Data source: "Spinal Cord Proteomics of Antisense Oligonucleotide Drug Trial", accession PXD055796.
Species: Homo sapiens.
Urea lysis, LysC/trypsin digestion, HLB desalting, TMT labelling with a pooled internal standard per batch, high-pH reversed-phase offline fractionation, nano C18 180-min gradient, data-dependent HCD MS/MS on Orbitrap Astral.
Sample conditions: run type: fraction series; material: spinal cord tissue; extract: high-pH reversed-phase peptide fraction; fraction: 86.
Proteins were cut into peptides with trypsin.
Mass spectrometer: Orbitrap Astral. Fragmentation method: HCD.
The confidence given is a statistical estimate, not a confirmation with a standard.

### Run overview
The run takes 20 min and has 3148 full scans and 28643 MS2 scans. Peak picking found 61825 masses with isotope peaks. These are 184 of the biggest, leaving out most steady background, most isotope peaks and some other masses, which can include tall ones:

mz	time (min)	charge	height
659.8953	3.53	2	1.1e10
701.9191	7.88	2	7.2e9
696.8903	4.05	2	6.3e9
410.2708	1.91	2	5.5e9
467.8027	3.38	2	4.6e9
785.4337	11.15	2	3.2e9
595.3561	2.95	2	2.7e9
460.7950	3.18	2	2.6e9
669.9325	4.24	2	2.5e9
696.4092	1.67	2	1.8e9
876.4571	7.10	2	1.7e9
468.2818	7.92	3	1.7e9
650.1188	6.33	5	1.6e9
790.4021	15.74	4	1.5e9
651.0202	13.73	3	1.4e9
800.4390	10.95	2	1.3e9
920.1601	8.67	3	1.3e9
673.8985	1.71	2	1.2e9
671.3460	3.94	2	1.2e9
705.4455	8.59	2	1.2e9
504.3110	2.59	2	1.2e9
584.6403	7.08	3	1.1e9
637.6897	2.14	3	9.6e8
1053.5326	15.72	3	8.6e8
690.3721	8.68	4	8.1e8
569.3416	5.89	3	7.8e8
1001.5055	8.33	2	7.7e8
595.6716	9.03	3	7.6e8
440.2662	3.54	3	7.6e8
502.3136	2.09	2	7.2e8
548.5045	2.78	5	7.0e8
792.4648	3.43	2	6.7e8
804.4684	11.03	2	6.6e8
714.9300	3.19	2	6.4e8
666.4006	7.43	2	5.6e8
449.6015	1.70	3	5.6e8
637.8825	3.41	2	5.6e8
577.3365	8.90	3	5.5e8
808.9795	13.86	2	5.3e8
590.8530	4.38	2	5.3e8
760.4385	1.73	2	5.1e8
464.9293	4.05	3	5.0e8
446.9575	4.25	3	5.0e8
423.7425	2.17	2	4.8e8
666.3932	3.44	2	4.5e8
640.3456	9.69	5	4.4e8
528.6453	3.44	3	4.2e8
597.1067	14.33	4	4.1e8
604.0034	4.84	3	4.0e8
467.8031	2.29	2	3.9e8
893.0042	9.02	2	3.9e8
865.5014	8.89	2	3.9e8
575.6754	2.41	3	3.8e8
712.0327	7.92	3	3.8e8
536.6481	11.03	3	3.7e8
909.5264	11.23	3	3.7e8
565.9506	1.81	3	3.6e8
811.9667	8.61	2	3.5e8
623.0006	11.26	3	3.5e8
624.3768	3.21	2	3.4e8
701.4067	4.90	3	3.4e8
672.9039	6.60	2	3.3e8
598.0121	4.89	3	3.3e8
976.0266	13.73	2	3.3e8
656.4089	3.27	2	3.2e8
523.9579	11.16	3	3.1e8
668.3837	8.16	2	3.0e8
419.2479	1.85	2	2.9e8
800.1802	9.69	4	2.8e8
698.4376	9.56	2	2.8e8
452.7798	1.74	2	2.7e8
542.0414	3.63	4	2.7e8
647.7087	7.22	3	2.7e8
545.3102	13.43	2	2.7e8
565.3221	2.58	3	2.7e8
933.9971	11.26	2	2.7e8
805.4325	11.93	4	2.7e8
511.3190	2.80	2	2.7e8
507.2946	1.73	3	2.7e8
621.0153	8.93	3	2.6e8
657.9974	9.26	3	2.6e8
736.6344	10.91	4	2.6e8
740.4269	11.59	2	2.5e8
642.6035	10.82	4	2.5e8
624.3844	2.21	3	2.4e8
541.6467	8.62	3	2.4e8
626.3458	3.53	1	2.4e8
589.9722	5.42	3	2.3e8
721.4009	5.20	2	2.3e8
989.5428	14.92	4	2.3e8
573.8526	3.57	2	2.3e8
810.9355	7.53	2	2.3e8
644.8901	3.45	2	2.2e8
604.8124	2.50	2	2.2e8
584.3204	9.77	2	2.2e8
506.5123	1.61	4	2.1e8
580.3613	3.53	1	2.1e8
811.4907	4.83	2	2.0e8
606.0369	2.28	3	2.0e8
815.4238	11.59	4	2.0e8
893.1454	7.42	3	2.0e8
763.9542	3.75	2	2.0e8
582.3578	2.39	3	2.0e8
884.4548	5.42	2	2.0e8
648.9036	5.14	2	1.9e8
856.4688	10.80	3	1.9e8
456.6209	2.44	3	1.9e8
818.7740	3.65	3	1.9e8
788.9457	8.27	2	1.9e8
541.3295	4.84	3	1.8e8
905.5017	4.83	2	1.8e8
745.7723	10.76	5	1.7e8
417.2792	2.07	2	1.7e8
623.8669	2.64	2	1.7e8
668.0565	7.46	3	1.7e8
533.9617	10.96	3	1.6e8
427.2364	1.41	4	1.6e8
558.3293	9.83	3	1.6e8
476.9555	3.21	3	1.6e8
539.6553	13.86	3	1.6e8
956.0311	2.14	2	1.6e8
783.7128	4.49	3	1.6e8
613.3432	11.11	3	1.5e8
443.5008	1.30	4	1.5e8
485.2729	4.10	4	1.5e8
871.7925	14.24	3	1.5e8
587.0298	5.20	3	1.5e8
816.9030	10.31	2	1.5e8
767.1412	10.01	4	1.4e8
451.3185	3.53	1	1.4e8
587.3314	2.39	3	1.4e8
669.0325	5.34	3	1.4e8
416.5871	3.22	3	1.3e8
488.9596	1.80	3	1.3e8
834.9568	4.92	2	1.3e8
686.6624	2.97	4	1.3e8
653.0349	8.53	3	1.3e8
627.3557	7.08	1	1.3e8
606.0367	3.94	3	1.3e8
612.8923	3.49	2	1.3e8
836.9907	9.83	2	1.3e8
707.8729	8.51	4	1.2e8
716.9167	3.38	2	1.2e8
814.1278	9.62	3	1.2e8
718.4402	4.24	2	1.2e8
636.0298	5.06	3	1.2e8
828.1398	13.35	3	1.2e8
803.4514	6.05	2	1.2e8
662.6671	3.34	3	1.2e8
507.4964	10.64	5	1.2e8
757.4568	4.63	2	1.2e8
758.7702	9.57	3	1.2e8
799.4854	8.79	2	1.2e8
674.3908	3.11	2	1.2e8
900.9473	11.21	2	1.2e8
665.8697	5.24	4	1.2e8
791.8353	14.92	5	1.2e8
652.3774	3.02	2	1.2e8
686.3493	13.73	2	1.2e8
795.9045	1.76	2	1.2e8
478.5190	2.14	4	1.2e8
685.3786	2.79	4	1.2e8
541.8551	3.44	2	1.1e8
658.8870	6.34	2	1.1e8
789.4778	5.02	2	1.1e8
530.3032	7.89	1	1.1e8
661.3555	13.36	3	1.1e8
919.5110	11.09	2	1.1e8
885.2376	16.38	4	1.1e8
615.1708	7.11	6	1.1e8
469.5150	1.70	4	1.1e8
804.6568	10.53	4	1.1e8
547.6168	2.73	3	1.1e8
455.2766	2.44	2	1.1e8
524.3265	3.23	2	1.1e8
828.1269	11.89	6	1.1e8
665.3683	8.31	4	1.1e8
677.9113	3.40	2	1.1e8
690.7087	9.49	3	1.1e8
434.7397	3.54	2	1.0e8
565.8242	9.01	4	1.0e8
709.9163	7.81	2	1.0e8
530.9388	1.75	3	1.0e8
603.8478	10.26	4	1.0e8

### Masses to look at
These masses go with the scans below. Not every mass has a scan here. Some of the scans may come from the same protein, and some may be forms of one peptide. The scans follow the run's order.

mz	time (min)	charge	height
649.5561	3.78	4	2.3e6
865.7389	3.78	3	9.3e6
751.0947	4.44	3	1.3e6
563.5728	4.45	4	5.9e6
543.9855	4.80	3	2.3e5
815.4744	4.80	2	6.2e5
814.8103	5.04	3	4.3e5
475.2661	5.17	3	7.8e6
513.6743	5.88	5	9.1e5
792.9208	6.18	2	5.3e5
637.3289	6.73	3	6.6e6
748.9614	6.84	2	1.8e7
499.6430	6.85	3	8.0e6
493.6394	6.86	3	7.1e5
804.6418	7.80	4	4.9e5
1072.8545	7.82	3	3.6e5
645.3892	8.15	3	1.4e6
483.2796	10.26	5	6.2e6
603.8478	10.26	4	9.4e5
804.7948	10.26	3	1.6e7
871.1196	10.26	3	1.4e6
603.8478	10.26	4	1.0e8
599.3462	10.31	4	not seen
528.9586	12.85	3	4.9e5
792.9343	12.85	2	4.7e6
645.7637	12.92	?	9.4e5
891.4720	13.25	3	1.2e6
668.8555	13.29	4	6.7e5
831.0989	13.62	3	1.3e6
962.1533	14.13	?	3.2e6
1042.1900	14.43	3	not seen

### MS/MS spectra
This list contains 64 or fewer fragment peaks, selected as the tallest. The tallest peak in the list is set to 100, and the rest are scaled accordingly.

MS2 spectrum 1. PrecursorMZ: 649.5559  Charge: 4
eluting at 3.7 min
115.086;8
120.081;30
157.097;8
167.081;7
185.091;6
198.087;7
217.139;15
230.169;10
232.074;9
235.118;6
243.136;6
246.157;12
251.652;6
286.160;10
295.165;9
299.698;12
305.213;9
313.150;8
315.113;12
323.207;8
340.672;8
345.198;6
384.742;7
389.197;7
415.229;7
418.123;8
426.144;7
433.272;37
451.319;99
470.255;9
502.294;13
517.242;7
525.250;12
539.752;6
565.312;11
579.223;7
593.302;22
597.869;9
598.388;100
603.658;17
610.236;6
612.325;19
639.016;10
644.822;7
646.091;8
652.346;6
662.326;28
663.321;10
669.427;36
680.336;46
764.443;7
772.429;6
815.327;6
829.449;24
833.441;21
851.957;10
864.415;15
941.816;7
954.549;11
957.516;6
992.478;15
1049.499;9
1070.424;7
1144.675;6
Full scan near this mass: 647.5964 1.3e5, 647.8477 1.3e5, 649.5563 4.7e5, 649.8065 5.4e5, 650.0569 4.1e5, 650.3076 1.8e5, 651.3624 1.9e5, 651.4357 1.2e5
Interpreted peaks: 451.319: y1 | 598.388: y2 | 299.698: y2²⁺ | 669.427: y3 | 829.449: y4 | 415.229: y4²⁺ | 957.516: y5 | 433.272: b1 | 593.302: b2 | 680.336: b3 | 864.415: b5 | 992.478: b6 | 1049.499: b7 | 662.326: b3-H2O | 652.346: a3 | 157.097: int SP-CO | 167.081: int SP-H2O | 185.091: int SP | 232.074: int C[Carbamidomethyl]A | 313.150: int PSQ | 315.113: int GPC[Carbamidomethyl] | 418.123: int PC[Carbamidomethyl]C[Carbamidomethyl] | 120.081: immonium F | 305.213: cleaved tag
Sequence: [TMTpro]-QC[Carbamidomethyl]SPSQGPC[Carbamidomethyl]C[Carbamidomethyl]TAQC[Carbamidomethyl]AFK[TMTpro] 99%

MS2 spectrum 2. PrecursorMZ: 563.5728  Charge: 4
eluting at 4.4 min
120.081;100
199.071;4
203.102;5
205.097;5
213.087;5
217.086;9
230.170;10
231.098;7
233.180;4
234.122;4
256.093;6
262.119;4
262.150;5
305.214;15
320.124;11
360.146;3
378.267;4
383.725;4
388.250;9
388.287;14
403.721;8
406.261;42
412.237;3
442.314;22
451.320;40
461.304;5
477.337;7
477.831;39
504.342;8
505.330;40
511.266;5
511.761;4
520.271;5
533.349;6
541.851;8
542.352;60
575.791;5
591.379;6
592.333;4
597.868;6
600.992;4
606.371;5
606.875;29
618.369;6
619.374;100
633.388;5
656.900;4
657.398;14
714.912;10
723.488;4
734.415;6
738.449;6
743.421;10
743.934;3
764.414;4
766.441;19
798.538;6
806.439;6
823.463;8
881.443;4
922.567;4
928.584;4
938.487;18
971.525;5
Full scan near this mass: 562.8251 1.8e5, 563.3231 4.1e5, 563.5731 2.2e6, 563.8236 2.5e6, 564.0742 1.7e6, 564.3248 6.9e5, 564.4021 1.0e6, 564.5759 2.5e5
Interpreted peaks: 451.320: y1 | 442.314: y2²⁺ | 477.831: y3²⁺ | 542.352: y4²⁺ | 606.875: y5²⁺ | 657.398: y6²⁺ | 714.912: y7²⁺ | 743.421: y8²⁺ | 406.261: b1 | 505.330: b2 | 619.374: b3 | 766.441: b4 | 823.463: b5 | 938.487: b6 | 533.349: y4-H2O²⁺ | 597.868: y5-H2O²⁺ | 734.415: y8-H2O²⁺ | 806.439: b5-NH3 | 378.267: a1 | 477.337: a2 | 591.379: a3 | 738.449: a4 | 203.102: int TE-CO | 205.097: int FG | 213.087: int TE-H2O | 231.098: int TE | 234.122: int NF-CO | 262.119: int NF | 320.124: int FGD | 504.342: int AK[TMTpro] | 633.388: int EAK[TMTpro] | 120.081: immonium F | 305.214: cleaved tag
Sequence: [TMTpro]-TVNFGDTEEAK[TMTpro]K[TMTpro] 99%

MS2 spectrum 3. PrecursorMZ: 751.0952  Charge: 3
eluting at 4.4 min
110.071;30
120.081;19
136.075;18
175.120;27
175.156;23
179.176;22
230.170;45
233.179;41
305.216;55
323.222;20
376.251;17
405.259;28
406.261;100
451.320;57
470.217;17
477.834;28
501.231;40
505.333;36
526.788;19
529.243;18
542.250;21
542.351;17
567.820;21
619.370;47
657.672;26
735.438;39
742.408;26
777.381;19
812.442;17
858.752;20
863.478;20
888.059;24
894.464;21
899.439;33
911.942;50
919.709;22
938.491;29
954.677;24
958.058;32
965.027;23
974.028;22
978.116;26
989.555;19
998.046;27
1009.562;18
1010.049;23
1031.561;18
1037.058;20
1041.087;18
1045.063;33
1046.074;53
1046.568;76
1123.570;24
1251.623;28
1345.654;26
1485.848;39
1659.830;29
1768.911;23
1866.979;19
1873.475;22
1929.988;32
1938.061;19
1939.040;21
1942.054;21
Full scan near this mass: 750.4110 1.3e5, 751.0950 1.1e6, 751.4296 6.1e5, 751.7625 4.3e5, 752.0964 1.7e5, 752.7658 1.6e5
The same neutral mass as scan 2, at another charge and at about the same time. The peaks in common include scan 2's b1, b2, b3, b6, y1, y3²⁺ and y4²⁺.
Interpreted peaks: 451.320: y1 | 954.677: y3 | 477.834: y3²⁺ | 542.351: y4²⁺ | 1485.848: y8 | 406.261: b1 | 505.333: b2 | 619.370: b3 | 938.491: b6 | 120.081: immonium F | 305.216: cleaved tag
Sequence: [TMTpro]-TVNFGDTEEAK[TMTpro]K[TMTpro] 99%

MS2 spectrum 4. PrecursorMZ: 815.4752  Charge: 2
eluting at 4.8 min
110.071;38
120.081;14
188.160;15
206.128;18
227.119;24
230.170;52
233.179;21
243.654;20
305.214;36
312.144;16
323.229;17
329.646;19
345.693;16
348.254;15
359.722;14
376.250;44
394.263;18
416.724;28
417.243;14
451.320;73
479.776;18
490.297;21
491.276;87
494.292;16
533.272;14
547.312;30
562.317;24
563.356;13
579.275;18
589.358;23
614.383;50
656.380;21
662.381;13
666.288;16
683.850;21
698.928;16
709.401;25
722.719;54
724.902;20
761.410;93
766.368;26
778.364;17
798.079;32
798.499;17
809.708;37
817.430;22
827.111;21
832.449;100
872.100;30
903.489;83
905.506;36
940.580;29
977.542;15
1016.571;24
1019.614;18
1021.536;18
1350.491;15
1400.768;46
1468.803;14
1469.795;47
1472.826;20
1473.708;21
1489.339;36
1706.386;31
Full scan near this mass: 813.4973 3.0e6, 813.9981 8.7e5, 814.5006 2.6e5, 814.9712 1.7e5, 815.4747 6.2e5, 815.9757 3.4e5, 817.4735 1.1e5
Interpreted peaks: 451.320: y1 | 614.383: y2 | 798.499: y4 | 940.580: y6 | 376.250: b1 | 491.276: b2 | 562.317: b3 | 761.410: b5 | 832.449: b6 | 903.489: b7 | 1016.571: b8 | 348.254: a1 | 305.214: cleaved tag
Sequence: [TMTpro]-AN[Deamidated]AQAAALYK[TMTpro] 99%

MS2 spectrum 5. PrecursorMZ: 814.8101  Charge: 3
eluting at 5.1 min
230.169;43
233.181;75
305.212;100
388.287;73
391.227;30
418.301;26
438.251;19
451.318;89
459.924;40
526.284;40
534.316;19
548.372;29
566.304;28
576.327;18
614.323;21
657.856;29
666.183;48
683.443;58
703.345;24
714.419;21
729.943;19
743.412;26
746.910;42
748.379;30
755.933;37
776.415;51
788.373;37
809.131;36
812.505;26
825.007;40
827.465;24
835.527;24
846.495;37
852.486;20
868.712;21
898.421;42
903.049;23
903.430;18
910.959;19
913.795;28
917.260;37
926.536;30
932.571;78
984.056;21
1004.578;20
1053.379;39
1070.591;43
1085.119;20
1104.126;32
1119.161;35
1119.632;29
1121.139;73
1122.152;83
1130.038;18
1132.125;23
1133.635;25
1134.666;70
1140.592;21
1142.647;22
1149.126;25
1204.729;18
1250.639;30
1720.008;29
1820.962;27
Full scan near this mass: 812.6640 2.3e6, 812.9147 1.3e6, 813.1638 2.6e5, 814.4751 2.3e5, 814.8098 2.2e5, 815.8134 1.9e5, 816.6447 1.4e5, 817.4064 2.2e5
Interpreted peaks: -
Sequence: unidentified

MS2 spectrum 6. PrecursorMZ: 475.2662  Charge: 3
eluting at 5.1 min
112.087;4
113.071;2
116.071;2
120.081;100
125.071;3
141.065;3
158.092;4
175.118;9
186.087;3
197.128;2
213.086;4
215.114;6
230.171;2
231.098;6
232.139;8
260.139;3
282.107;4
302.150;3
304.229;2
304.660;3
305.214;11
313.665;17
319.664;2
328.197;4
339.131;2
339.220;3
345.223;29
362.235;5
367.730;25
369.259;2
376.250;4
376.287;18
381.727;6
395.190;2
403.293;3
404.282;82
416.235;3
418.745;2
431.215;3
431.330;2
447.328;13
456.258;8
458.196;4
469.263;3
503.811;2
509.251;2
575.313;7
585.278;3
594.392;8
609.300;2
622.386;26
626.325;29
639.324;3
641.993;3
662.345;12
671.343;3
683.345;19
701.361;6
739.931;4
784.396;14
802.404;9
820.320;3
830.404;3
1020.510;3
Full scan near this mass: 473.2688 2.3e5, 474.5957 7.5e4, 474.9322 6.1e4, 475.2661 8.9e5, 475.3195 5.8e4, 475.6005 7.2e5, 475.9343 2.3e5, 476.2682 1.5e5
Interpreted peaks: 175.118: y1 | 232.139: y2 | 345.223: y3 | 575.313: y5 | 662.345: y6 | 802.404: y8 | 1020.510: y10 | 404.282: b1 | 622.386: b3 | 158.092: y1-NH3 | 215.114: y2-NH3 | 328.197: y3-NH3 | 456.258: y4-H2O | 701.361: y7-H2O | 784.396: y8-H2O | 376.287: a1 | 447.328: a2 | 594.392: a3 | 469.263: prec-H2O³⁺ | 113.071: int T[Dehydrated]G-CO | 141.065: int T[Dehydrated]G | 213.086: int TE-H2O | 231.098: int TE | 302.150: int AFT[Dehydrated] | 431.215: int STEI | 112.087: immonium R-NH3 | 120.081: immonium F | 305.214: cleaved tag
Sequence: [TMTpro]-VAFT[Dehydrated]GSTEIGR 55%; or [TMTpro]-VAFTGS[Dehydrated]TEIGR 15%

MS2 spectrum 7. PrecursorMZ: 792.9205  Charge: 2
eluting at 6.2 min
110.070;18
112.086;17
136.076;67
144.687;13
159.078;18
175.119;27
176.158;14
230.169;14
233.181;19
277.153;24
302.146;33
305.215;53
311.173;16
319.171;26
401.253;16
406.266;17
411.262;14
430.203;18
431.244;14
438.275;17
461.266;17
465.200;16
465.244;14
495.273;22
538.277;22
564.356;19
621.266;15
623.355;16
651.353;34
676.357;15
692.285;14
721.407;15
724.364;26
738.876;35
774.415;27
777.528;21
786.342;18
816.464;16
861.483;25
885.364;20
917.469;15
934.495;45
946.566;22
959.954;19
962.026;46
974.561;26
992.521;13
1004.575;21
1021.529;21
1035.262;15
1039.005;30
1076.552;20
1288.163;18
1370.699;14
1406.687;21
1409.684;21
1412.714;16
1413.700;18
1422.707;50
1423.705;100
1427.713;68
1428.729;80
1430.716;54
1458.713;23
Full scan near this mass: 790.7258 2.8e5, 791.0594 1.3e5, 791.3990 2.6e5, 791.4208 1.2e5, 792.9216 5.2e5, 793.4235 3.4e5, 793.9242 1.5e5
Interpreted peaks: 175.119: y1 | 319.171: y3 | 724.364: y6 | 934.495: y8 | 1021.529: y9 | 465.244: b1 | 651.353: b3 | 861.483: b5 | 974.561: b6 | 302.146: y3-NH3 | 430.203: y4-H2O | 917.469: y8-NH3 | 623.355: a3 | 946.566: a6 | 411.262: int SPLL | 112.086: immonium R-NH3 | 136.076: immonium Y | 305.215: cleaved tag
Sequence: [TMTpro]-C[Carbamidomethyl]VSPLLYESGR 99%

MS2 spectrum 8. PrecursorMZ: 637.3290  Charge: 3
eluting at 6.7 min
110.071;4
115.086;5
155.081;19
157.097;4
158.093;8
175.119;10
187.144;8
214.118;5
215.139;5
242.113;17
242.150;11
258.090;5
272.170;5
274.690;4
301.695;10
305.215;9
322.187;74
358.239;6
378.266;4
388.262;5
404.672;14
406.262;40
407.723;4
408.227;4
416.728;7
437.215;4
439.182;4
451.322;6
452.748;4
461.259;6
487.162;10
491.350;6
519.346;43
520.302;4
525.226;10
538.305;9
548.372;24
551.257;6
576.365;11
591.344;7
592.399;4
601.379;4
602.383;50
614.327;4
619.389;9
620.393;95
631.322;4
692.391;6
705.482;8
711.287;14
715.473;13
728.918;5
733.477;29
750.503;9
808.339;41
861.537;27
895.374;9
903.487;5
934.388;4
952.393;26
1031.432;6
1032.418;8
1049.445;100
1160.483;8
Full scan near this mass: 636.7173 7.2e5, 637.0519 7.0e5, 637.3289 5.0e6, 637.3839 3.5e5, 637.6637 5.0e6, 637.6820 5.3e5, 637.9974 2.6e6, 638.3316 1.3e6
Interpreted peaks: 175.119: y1 | 322.187: y2 | 437.215: y3 | 551.257: y4 | 711.287: y5 | 808.339: y6 | 404.672: y6²⁺ | 895.374: y7 | 952.393: y8 | 1049.445: y9 | 525.226: y9²⁺ | 406.262: b1 | 519.346: b2 | 620.393: b3 | 733.477: b4 | 861.537: b5 | 158.093: y1-NH3 | 439.182: y7-H2O²⁺ | 934.388: y8-H2O | 1031.432: y9-H2O | 1032.418: y9-NH3 | 1160.483: y10-NH3 | 602.383: b3-H2O | 715.473: b4-H2O | 378.266: a1 | 491.350: a2 | 592.399: a3 | 705.482: a4 | 631.322: prec-H2O³⁺ | 155.081: int PG | 187.144: int IT-CO | 215.139: int IT | 242.113: int PGS | 242.150: int LQ | 258.090: int PC[Carbamidomethyl] | 487.162: int PC[Carbamidomethyl]ND | 305.215: cleaved tag
Sequence: [TMTpro]-TITLQPGSPC[Carbamidomethyl]NDFR 99%

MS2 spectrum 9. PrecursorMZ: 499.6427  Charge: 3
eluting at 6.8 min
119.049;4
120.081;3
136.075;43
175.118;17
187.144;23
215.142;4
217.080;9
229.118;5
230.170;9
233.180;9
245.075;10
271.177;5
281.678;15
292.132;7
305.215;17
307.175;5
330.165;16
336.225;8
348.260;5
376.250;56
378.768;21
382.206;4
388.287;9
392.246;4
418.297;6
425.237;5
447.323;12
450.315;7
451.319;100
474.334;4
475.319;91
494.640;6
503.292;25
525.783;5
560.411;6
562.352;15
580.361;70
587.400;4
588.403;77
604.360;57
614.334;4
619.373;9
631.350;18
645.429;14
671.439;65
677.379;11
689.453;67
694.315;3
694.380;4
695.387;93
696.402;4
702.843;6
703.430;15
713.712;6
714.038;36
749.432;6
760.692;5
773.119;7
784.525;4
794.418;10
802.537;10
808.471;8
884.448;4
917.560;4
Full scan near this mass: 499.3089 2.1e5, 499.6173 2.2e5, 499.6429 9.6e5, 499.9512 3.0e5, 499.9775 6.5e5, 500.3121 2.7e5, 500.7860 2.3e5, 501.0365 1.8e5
Interpreted peaks: 451.319: y1 | 580.361: y2 | 695.387: y3 | 808.471: y4 | 376.250: b1 | 475.319: b2 | 588.403: b3 | 689.453: b4 | 802.537: b5 | 917.560: b6 | 562.352: y2-H2O | 281.678: y2-H2O²⁺ | 677.379: y3-H2O | 503.292: y6-NH3²⁺ | 671.439: b4-H2O | 784.525: b5-H2O | 348.260: a1 | 447.323: a2 | 560.411: a3 | 217.080: int DE-CO | 229.118: int ID | 245.075: int DE | 330.165: int TID | 305.215: cleaved tag
Sequence: [TMTpro]-AVLTIDEK[TMTpro] 99%

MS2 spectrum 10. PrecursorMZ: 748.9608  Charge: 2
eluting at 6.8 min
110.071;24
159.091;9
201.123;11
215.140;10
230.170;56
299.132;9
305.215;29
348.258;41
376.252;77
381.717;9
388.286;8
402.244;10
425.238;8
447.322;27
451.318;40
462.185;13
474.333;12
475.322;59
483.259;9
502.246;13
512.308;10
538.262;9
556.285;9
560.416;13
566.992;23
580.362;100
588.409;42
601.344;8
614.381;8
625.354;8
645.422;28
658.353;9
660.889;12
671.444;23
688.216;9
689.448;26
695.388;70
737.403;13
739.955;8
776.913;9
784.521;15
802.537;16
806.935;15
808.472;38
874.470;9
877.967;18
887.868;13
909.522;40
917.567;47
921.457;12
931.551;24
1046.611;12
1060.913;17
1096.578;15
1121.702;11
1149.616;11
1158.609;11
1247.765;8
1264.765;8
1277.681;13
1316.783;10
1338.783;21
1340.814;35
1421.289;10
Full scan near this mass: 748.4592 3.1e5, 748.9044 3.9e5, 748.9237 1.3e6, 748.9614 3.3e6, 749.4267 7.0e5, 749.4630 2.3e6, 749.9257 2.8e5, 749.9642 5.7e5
The same neutral mass as scan 9, at another charge and at about the same time. Recurring here: scan 9's b3, b4, b5, b6, y1, y2, y3 and y4.
Interpreted peaks: 451.318: y1 | 580.362: y2 | 695.388: y3 | 808.472: y4 | 909.522: y5 | 376.252: b1 | 475.322: b2 | 588.409: b3 | 689.448: b4 | 802.537: b5 | 917.567: b6 | 1046.611: b7 | 671.444: b4-H2O | 784.521: b5-H2O | 348.258: a1 | 447.322: a2 | 560.416: a3 | 739.955: prec-H2O²⁺ | 215.140: int LT | 305.215: cleaved tag
Sequence: [TMTpro]-AVLTIDEK[TMTpro] 99%

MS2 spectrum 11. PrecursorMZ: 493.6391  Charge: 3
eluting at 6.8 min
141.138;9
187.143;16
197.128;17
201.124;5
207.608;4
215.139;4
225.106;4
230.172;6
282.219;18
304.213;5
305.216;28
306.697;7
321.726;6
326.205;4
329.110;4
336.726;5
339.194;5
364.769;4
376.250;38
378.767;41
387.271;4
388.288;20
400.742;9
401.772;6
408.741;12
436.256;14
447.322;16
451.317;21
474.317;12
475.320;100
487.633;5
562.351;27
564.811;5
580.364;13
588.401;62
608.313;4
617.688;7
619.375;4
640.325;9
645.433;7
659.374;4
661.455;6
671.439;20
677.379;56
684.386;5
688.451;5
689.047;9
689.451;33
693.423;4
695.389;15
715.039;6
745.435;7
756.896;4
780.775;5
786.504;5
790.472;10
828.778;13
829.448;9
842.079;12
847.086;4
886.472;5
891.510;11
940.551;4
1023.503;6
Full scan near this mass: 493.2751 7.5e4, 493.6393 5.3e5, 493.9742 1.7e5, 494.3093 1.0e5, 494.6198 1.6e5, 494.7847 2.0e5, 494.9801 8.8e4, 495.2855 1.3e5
Interpreted peaks: -
Sequence: unassigned

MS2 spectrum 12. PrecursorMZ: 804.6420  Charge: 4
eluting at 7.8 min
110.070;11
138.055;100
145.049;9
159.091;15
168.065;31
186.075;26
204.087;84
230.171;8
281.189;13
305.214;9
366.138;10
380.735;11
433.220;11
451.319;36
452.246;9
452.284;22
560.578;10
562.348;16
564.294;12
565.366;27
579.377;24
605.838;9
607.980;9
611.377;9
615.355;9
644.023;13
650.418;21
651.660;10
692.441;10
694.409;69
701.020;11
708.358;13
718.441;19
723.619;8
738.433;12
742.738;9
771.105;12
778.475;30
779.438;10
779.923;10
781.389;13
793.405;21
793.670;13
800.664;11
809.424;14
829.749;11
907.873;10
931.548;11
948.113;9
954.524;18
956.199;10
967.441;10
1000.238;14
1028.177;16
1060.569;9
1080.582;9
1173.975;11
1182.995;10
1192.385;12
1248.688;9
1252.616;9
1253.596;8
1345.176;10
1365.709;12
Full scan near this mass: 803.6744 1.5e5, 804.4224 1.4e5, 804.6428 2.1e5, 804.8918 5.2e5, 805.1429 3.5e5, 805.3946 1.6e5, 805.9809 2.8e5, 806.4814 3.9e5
Interpreted peaks: -
Sequence: unidentified

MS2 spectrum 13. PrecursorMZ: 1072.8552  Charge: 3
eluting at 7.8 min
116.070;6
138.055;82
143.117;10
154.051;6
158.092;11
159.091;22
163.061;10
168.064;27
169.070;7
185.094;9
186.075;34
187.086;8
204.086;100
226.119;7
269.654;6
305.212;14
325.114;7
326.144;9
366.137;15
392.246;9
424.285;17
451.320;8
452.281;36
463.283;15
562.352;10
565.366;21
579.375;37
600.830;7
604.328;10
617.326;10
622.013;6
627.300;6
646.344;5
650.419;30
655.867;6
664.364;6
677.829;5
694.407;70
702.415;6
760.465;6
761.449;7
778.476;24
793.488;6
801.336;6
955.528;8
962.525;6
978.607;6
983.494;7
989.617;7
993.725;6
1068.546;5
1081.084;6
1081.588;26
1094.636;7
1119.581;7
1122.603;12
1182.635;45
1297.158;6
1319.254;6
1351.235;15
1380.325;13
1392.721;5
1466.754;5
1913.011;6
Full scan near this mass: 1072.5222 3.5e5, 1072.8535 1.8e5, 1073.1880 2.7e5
Interpreted peaks: 451.320: y1 | 579.375: y2 | 650.419: y3 | 778.476: y4 | 978.607: y6 | 604.328: y8²⁺ | 452.281: b1 | 565.366: b2 | 694.407: b3 | 562.352: y2-NH3 | 760.465: y4-H2O | 761.449: y4-NH3 | 424.285: a1 | 138.055: HexNAc fragment oxonium | 168.064: HexNAc-2H2O oxonium | 186.075: HexNAc-H2O oxonium | 204.086: HexNAc oxonium | 366.137: HexHexNAc oxonium | 1081.084: Y0²⁺ | 1182.635: Y1²⁺ | 305.212: cleaved tag | 1081.588: Y0²⁺ M+1
Sequence: [TMTpro]-FLEPYN[Glycan:HexNAc2Hex4]DSIQAQK[TMTpro] picked at isotope +1 90%

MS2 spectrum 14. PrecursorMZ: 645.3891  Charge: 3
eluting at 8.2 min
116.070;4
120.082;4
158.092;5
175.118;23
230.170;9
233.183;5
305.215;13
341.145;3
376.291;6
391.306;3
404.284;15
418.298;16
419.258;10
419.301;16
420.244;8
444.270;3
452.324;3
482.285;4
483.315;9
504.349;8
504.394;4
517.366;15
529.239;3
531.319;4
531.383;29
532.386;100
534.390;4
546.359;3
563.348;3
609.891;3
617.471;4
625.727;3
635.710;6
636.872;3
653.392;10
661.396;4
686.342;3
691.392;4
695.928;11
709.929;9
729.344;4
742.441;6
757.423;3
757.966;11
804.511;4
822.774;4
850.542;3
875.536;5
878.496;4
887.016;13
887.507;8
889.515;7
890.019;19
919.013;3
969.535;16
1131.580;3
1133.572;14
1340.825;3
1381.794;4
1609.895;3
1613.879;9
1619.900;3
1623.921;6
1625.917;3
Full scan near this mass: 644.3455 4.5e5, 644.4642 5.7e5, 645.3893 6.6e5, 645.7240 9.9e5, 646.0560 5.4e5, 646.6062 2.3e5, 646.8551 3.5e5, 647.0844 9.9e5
Interpreted peaks: 175.118: y1 | 969.535: y8 | 757.966: y10²⁺ | 420.244: b1 | 483.315: b3²⁺ | 653.392: b6²⁺ | 709.929: b7²⁺ | 158.092: y1-NH3 | 305.215: cleaved tag
Sequence: [TMTpro]-DLK[TMTpro]PENILLDR 95%

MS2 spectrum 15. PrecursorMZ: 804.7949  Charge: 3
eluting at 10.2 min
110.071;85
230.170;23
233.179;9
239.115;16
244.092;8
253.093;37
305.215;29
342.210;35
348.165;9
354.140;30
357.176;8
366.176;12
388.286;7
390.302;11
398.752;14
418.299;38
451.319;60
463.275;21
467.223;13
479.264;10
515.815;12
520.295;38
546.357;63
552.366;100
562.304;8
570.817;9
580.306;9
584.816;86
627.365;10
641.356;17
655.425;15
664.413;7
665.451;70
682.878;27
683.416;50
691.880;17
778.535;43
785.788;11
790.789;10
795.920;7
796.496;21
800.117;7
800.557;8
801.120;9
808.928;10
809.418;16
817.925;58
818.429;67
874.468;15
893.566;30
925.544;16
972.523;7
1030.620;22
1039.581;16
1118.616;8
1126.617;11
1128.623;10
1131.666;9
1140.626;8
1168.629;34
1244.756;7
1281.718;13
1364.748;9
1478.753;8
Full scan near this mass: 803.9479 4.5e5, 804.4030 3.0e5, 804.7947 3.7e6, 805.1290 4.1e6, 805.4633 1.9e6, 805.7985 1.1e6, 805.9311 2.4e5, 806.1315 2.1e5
Interpreted peaks: 451.319: y1 | 552.366: y2 | 665.451: y3 | 778.535: y4 | 893.566: y5 | 1030.620: y6 | 515.815: y6²⁺ | 1131.666: y7 | 1244.756: y8 | 418.299: b1 | 546.357: b2 | 683.416: b3 | 342.210: b3²⁺ | 796.496: b4 | 398.752: b4²⁺ | 925.544: b5 | 463.275: b5²⁺ | 1039.581: b6 | 520.295: b6²⁺ | 1168.629: b7 | 584.816: b7²⁺ | 1281.718: b8 | 641.356: b8²⁺ | 691.880: b9²⁺ | 817.925: b11²⁺ | 874.468: b12²⁺ | 1364.748: b9-H2O | 682.878: b9-H2O²⁺ | 808.928: b11-H2O²⁺ | 809.418: b11-NH3²⁺ | 972.523: b14-H2O²⁺ | 390.302: a1 | 655.425: a3 | 1140.626: a7 | 239.115: int TH | 244.092: int EN | 253.093: int HD | 354.140: int THD | 357.176: int LEN | 366.176: int HDI | 467.223: int LTHD | 479.264: int HDII | 110.071: immonium H | 305.215: cleaved tag | 818.429: b11²⁺ M+1
Sequence: [TMTpro]-LQHLENELTHDIITK[TMTpro] 99%

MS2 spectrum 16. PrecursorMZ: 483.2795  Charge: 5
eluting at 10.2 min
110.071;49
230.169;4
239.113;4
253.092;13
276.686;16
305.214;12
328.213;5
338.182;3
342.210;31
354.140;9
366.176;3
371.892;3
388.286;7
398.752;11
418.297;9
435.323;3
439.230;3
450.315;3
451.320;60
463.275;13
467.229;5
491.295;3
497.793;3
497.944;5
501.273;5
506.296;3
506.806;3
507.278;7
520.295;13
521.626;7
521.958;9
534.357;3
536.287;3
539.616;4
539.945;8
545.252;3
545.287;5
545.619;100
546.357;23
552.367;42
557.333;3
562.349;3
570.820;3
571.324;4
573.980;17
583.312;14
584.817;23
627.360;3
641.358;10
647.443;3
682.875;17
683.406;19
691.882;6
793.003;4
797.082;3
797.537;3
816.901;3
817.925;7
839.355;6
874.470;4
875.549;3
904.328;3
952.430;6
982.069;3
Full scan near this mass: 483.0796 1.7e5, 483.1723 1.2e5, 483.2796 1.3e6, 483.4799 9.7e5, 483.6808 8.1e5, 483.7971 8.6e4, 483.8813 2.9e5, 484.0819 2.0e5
The same neutral mass as scan 15, at another charge and at about the same time. Shared peaks include that scan's b6²⁺, b7²⁺, b8²⁺, b9²⁺, b11²⁺, b12²⁺, y1 and y2.
Interpreted peaks: 451.320: y1 | 552.367: y2 | 276.686: y2²⁺ | 418.297: b1 | 546.357: b2 | 342.210: b3²⁺ | 398.752: b4²⁺ | 463.275: b5²⁺ | 520.295: b6²⁺ | 584.817: b7²⁺ | 641.358: b8²⁺ | 691.882: b9²⁺ | 507.278: b10³⁺ | 817.925: b11²⁺ | 545.619: b11³⁺ | 874.470: b12²⁺ | 583.312: b12³⁺ | 534.357: y2-H2O | 647.443: y3-H2O | 875.549: y5-H2O | 506.806: y6-H2O²⁺ | 557.333: y7-H2O²⁺ | 682.875: b9-H2O²⁺ | 239.113: int TH | 253.092: int HD | 354.140: int THD | 366.176: int HDI | 110.071: immonium H | 305.214: cleaved tag
Sequence: [TMTpro]-LQHLENELTHDIITK[TMTpro] 99%

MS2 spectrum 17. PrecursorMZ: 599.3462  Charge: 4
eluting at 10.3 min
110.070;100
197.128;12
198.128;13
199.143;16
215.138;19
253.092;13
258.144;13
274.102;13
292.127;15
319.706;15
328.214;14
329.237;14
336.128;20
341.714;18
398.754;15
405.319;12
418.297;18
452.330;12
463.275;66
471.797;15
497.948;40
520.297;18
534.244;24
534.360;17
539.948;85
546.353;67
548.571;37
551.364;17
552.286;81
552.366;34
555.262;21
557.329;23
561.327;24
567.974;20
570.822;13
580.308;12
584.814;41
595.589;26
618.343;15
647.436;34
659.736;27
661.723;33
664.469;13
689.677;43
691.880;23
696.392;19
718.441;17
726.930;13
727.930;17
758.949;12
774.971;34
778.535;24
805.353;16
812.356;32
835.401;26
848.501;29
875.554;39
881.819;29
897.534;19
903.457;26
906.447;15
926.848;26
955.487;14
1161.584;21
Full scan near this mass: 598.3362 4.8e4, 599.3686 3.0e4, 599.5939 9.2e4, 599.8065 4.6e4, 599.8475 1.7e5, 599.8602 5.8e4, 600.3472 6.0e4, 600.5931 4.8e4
Interpreted peaks: -
Sequence: unassigned

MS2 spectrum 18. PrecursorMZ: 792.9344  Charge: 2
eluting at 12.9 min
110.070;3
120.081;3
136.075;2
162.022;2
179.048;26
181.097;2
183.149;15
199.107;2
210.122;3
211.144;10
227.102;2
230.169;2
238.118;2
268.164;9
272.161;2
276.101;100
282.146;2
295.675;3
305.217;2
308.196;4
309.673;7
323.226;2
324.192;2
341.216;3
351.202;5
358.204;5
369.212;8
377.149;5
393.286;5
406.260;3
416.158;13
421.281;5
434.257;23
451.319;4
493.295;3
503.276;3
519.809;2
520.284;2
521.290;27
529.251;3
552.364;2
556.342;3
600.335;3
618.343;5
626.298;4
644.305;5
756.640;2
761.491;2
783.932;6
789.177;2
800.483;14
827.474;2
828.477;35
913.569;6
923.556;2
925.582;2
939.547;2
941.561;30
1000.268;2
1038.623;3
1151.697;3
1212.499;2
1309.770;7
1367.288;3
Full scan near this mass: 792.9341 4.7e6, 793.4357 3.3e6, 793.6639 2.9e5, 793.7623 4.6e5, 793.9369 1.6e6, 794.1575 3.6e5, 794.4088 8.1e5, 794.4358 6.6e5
Interpreted peaks: 179.048: y1 | 276.101: y2 | 377.149: y3 | 644.305: y6 | 434.257: b1 | 521.290: b2 | 618.343: b3 | 828.477: b5 | 941.561: b6 | 1038.623: b7 | 1151.697: b8 | 1309.770: b10 | 416.158: y4-H2O | 626.298: y6-H2O | 503.276: b2-H2O | 600.335: b3-H2O | 923.556: b6-H2O | 406.260: a1 | 493.295: a2 | 800.483: a5 | 913.569: a6 | 783.932: prec-H2O²⁺ | 181.097: int TP-H2O | 183.149: int PL-CO | 199.107: int TP | 211.144: int PL | 268.164: int PLG | 272.161: int LGT | 282.146: int SPP | 308.196: int PPL | 369.212: int PLGT | 421.281: int PPLL
Sequence: [TMTpro]-ESPPLLPLGTPC[Carbamidomethyl] 99%

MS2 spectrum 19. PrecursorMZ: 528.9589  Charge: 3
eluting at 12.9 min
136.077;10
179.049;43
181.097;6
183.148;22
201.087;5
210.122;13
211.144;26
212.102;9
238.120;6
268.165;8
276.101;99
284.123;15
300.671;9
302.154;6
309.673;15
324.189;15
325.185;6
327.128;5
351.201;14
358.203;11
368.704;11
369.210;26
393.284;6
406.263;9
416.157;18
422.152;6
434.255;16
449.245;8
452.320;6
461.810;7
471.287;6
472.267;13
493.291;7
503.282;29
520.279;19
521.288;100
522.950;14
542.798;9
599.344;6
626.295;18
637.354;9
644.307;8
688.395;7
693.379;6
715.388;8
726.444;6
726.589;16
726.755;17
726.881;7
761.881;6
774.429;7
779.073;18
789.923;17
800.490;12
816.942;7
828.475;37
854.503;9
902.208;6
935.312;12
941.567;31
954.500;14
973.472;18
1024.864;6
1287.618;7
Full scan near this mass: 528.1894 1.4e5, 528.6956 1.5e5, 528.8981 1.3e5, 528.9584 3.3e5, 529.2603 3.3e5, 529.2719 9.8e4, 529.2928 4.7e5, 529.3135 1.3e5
The same neutral mass as scan 18, at another charge and at about the same time. Recurring here: that scan's b1, b2, b5, b6, y1, y2 and y6.
Interpreted peaks: 179.049: y1 | 276.101: y2 | 644.307: y6 | 434.255: b1 | 521.288: b2 | 715.388: b4 | 828.475: b5 | 941.567: b6 | 416.157: y4-H2O | 626.295: y6-H2O | 503.282: b2-H2O | 406.263: a1 | 493.291: a2 | 522.950: prec-H2O³⁺ | 183.148: int PL-CO | 211.144: int PL | 268.165: int PLG | 369.210: int PLGT
Sequence: [TMTpro]-ESPPLLPLGTPC[Carbamidomethyl] 99%

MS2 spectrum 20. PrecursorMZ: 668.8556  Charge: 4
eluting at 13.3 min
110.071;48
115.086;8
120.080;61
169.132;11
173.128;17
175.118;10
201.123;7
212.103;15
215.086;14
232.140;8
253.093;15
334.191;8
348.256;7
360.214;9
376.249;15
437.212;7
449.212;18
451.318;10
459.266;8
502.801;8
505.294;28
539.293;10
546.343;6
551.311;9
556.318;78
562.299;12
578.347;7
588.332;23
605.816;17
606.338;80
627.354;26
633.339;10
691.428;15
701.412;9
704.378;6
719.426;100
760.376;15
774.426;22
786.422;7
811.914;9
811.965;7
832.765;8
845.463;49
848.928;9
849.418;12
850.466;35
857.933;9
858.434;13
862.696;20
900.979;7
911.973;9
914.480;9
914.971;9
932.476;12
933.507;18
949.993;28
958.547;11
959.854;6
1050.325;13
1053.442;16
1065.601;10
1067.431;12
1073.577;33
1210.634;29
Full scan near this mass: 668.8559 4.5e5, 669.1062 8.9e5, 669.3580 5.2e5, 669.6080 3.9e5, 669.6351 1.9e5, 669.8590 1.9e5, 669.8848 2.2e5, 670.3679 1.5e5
Interpreted peaks: 175.118: y1 | 232.140: y2 | 459.266: y4 | 556.318: y5 | 627.354: y6 | 774.426: y7 | 845.463: y8 | 958.547: y9 | 1073.577: y10 | 1210.634: y11 | 605.816: y11²⁺ | 811.914: y15²⁺ | 911.973: y17²⁺ | 376.249: b1 | 505.294: b2 | 606.338: b3 | 719.426: b4 | 850.466: b5 | 857.933: b13²⁺ | 914.480: b14²⁺ | 949.993: b15²⁺ | 539.293: y5-NH3 | 588.332: b3-H2O | 701.412: b4-H2O | 933.507: b6-H2O | 848.928: b13-H2O²⁺ | 348.256: a1 | 578.347: a3 | 691.428: a4 | 173.128: int TV-CO | 201.123: int TV | 212.103: int PN | 253.093: int HD | 437.212: int HDIA | 449.212: int DPVH | 562.299: int PVHDI | 110.071: immonium H | 120.080: immonium F | 858.434: b13²⁺ M+1
Sequence: [TMTpro]-AETLMTVTDPVHDIAFAPNLGR 99%

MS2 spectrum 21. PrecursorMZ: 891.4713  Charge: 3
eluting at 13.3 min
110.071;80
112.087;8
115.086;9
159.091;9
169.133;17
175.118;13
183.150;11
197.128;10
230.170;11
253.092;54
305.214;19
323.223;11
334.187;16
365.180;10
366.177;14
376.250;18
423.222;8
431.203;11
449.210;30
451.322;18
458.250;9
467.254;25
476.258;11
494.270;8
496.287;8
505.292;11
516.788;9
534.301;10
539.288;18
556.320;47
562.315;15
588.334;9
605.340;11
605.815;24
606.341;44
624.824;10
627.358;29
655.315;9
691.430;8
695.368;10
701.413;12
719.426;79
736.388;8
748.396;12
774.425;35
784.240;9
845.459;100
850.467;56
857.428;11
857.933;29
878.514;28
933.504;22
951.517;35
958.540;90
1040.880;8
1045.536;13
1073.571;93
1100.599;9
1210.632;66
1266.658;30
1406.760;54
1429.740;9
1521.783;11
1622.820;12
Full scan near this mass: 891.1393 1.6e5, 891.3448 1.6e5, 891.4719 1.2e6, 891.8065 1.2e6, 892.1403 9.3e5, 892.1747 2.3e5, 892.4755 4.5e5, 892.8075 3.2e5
Same neutral mass as scan 20, at another charge and at about the same time. Shared peaks include that scan's y5, y6, y7, y8, y9, y10, y11 and y11²⁺.
Interpreted peaks: 175.118: y1 | 556.320: y5 | 627.358: y6 | 774.425: y7 | 845.459: y8 | 958.540: y9 | 1073.571: y10 | 1210.632: y11 | 605.815: y11²⁺ | 1406.760: y13 | 1521.783: y14 | 1622.820: y15 | 376.250: b1 | 505.292: b2 | 606.341: b3 | 719.426: b4 | 850.467: b5 | 951.517: b6 | 1266.658: b9 | 857.933: b13²⁺ | 539.288: y5-NH3 | 695.368: y13-NH3²⁺ | 588.334: b3-H2O | 701.413: b4-H2O | 933.504: b6-H2O | 691.430: a4 | 169.133: int PV-CO | 197.128: int PV | 253.092: int HD | 334.187: int PVH | 366.177: int HDI | 449.210: int DPVH | 110.071: immonium H | 112.087: immonium R-NH3 | 305.214: cleaved tag
Sequence: [TMTpro]-AETLMTVTDPVHDIAFAPNLGR 99%

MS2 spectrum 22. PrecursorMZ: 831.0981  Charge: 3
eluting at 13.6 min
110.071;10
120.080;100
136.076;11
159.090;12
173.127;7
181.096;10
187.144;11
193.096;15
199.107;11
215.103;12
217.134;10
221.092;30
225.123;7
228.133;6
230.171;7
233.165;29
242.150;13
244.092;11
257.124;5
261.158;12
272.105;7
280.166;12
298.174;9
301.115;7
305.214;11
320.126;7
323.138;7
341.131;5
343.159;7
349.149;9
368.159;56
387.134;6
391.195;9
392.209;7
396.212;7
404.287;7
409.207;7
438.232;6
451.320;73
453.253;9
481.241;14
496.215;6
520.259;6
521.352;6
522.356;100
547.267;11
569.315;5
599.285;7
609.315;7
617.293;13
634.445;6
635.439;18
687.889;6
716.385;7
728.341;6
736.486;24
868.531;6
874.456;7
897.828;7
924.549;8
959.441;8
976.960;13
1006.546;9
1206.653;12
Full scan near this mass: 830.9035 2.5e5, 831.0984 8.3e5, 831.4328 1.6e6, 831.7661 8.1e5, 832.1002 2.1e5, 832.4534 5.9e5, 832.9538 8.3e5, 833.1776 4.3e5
Interpreted peaks: 451.320: y1 | 522.356: y2 | 635.439: y3 | 736.486: y4 | 924.549: y6 | 221.092: b2 | 368.159: b3 | 481.241: b4 | 193.096: a2 | 181.096: int PT-H2O | 199.107: int PT | 215.103: int DV | 228.133: int VQ | 233.165: int FI-CO | 242.150: int IQ | 244.092: int QD | 261.158: int FI | 280.166: int PTV-H2O | 298.174: int PTV | 301.115: int QDG | 320.126: int FGD | 343.159: int DVQ | 617.293: int PTVFGD | 120.080: immonium F | 136.076: immonium Y | 305.214: cleaved tag
Sequence: GYFIQPTVFGDVQDGMTIAK[TMTpro] 90%

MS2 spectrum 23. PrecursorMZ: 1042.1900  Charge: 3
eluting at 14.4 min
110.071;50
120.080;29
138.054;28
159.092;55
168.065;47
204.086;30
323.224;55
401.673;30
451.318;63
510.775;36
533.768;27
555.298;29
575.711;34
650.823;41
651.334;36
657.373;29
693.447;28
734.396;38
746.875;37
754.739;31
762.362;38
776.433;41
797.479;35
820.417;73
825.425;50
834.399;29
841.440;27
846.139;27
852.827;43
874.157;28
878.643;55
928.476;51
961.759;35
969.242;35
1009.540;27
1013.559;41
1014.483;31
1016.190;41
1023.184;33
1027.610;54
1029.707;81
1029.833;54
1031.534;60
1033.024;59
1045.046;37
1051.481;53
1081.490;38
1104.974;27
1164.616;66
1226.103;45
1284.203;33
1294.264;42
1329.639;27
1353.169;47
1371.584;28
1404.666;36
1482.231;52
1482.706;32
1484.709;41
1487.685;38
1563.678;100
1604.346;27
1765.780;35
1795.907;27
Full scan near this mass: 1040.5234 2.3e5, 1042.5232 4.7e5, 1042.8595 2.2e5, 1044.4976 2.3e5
Interpreted peaks: 451.318: y1 | 762.362: y3 | 1404.666: y11 | 1164.616: y21²⁺ | 1353.169: y24²⁺ | 120.080: immonium F | 159.092: immonium W
Sequence: [TMTpro]-DFDDGVLGLAWVGAPSGSSGGIC[Carbamidomethyl]EK[TMTpro] plus a sodium ion in place of a proton (+21.982 Da), site not determined 30%

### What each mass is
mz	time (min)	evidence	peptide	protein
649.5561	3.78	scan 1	[TMTpro]-QC[Carbamidomethyl]SPSQGPC[Carbamidomethyl]C[Carbamidomethyl]TAQC[Carbamidomethyl]AFK[TMTpro]	ADAM10
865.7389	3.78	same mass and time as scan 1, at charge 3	[TMTpro]-QC[Carbamidomethyl]SPSQGPC[Carbamidomethyl]C[Carbamidomethyl]TAQC[Carbamidomethyl]AFK[TMTpro]	ADAM10
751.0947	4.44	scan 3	[TMTpro]-TVNFGDTEEAK[TMTpro]K[TMTpro]	SERPINA1
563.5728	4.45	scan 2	[TMTpro]-TVNFGDTEEAK[TMTpro]K[TMTpro]	SERPINA1
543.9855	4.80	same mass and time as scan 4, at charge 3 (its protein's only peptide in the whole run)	[TMTpro]-AN[Deamidated]AQAAALYK[TMTpro]	CAPG (rests on one peptide)
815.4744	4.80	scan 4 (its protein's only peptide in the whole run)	[TMTpro]-AN[Deamidated]AQAAALYK[TMTpro]	CAPG (rests on one peptide)
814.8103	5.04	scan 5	unknown	-
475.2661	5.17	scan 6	[TMTpro]-VAFT[Dehydrated]GSTEIGR (uncertain)	ALDH2, if the peptide is right
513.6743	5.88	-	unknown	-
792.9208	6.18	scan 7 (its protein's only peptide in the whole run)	[TMTpro]-C[Carbamidomethyl]VSPLLYESGR	SUSD2 (rests on one peptide)
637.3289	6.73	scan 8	[TMTpro]-TITLQPGSPC[Carbamidomethyl]NDFR	ADAM10
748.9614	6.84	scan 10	[TMTpro]-AVLTIDEK[TMTpro]	SERPINA1 (or a close relative)
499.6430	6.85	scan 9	[TMTpro]-AVLTIDEK[TMTpro]	SERPINA1 (or a close relative)
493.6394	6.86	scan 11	unknown	-
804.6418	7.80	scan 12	unknown	-
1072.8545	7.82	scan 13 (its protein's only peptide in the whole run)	[TMTpro]-FLEPYN[Glycan:HexNAc2Hex4]DSIQAQK[TMTpro] picked at isotope +1	ATP1B2 (rests on one peptide)
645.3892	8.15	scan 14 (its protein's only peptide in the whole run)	[TMTpro]-DLK[TMTpro]PENILLDR	PRKX (or a close relative) (rests on one peptide)
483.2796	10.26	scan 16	[TMTpro]-LQHLENELTHDIITK[TMTpro]	SERPINA1
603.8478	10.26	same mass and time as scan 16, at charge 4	[TMTpro]-LQHLENELTHDIITK[TMTpro]	SERPINA1
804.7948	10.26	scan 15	[TMTpro]-LQHLENELTHDIITK[TMTpro]	SERPINA1
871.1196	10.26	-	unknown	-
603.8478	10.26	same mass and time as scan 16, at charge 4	[TMTpro]-LQHLENELTHDIITK[TMTpro]	SERPINA1
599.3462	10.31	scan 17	unknown	-
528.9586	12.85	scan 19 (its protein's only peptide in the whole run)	[TMTpro]-ESPPLLPLGTPC[Carbamidomethyl]	GPR37L1 (rests on one peptide)
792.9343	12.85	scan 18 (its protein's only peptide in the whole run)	[TMTpro]-ESPPLLPLGTPC[Carbamidomethyl]	GPR37L1 (rests on one peptide)
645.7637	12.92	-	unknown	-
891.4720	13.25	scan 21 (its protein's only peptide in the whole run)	[TMTpro]-AETLMTVTDPVHDIAFAPNLGR	SEH1L (rests on one peptide)
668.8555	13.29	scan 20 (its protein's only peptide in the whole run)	[TMTpro]-AETLMTVTDPVHDIAFAPNLGR	SEH1L (rests on one peptide)
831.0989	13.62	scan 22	GYFIQPTVFGDVQDGMTIAK[TMTpro]	ALDH2
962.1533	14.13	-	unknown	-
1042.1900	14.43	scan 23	[TMTpro]-DFDDGVLGLAWVGAPSGSSGGIC[Carbamidomethyl]EK[TMTpro] + a sodium ion in place of a proton (+21.982 Da) (site open) (only a guess)	ADAM10, if the peptide is right

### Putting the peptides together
- Scans 1 and 8: 2 peptides of Disintegrin and metalloproteinase domain-containing protein 10 (ADAM10, O14672). These scans cover residues 502-518 and 623-636 of its 748 residues. Scan 23 may belong here too.
- Scans 2, 3, 9, 10, 15 and 16: 3 peptides of Alpha-1-antitrypsin (SERPINA1, P01009). These scans cover residues 168-179, 284-298 and 360-367 of its 418 residues. 1 of the peptides could also come from a close relative.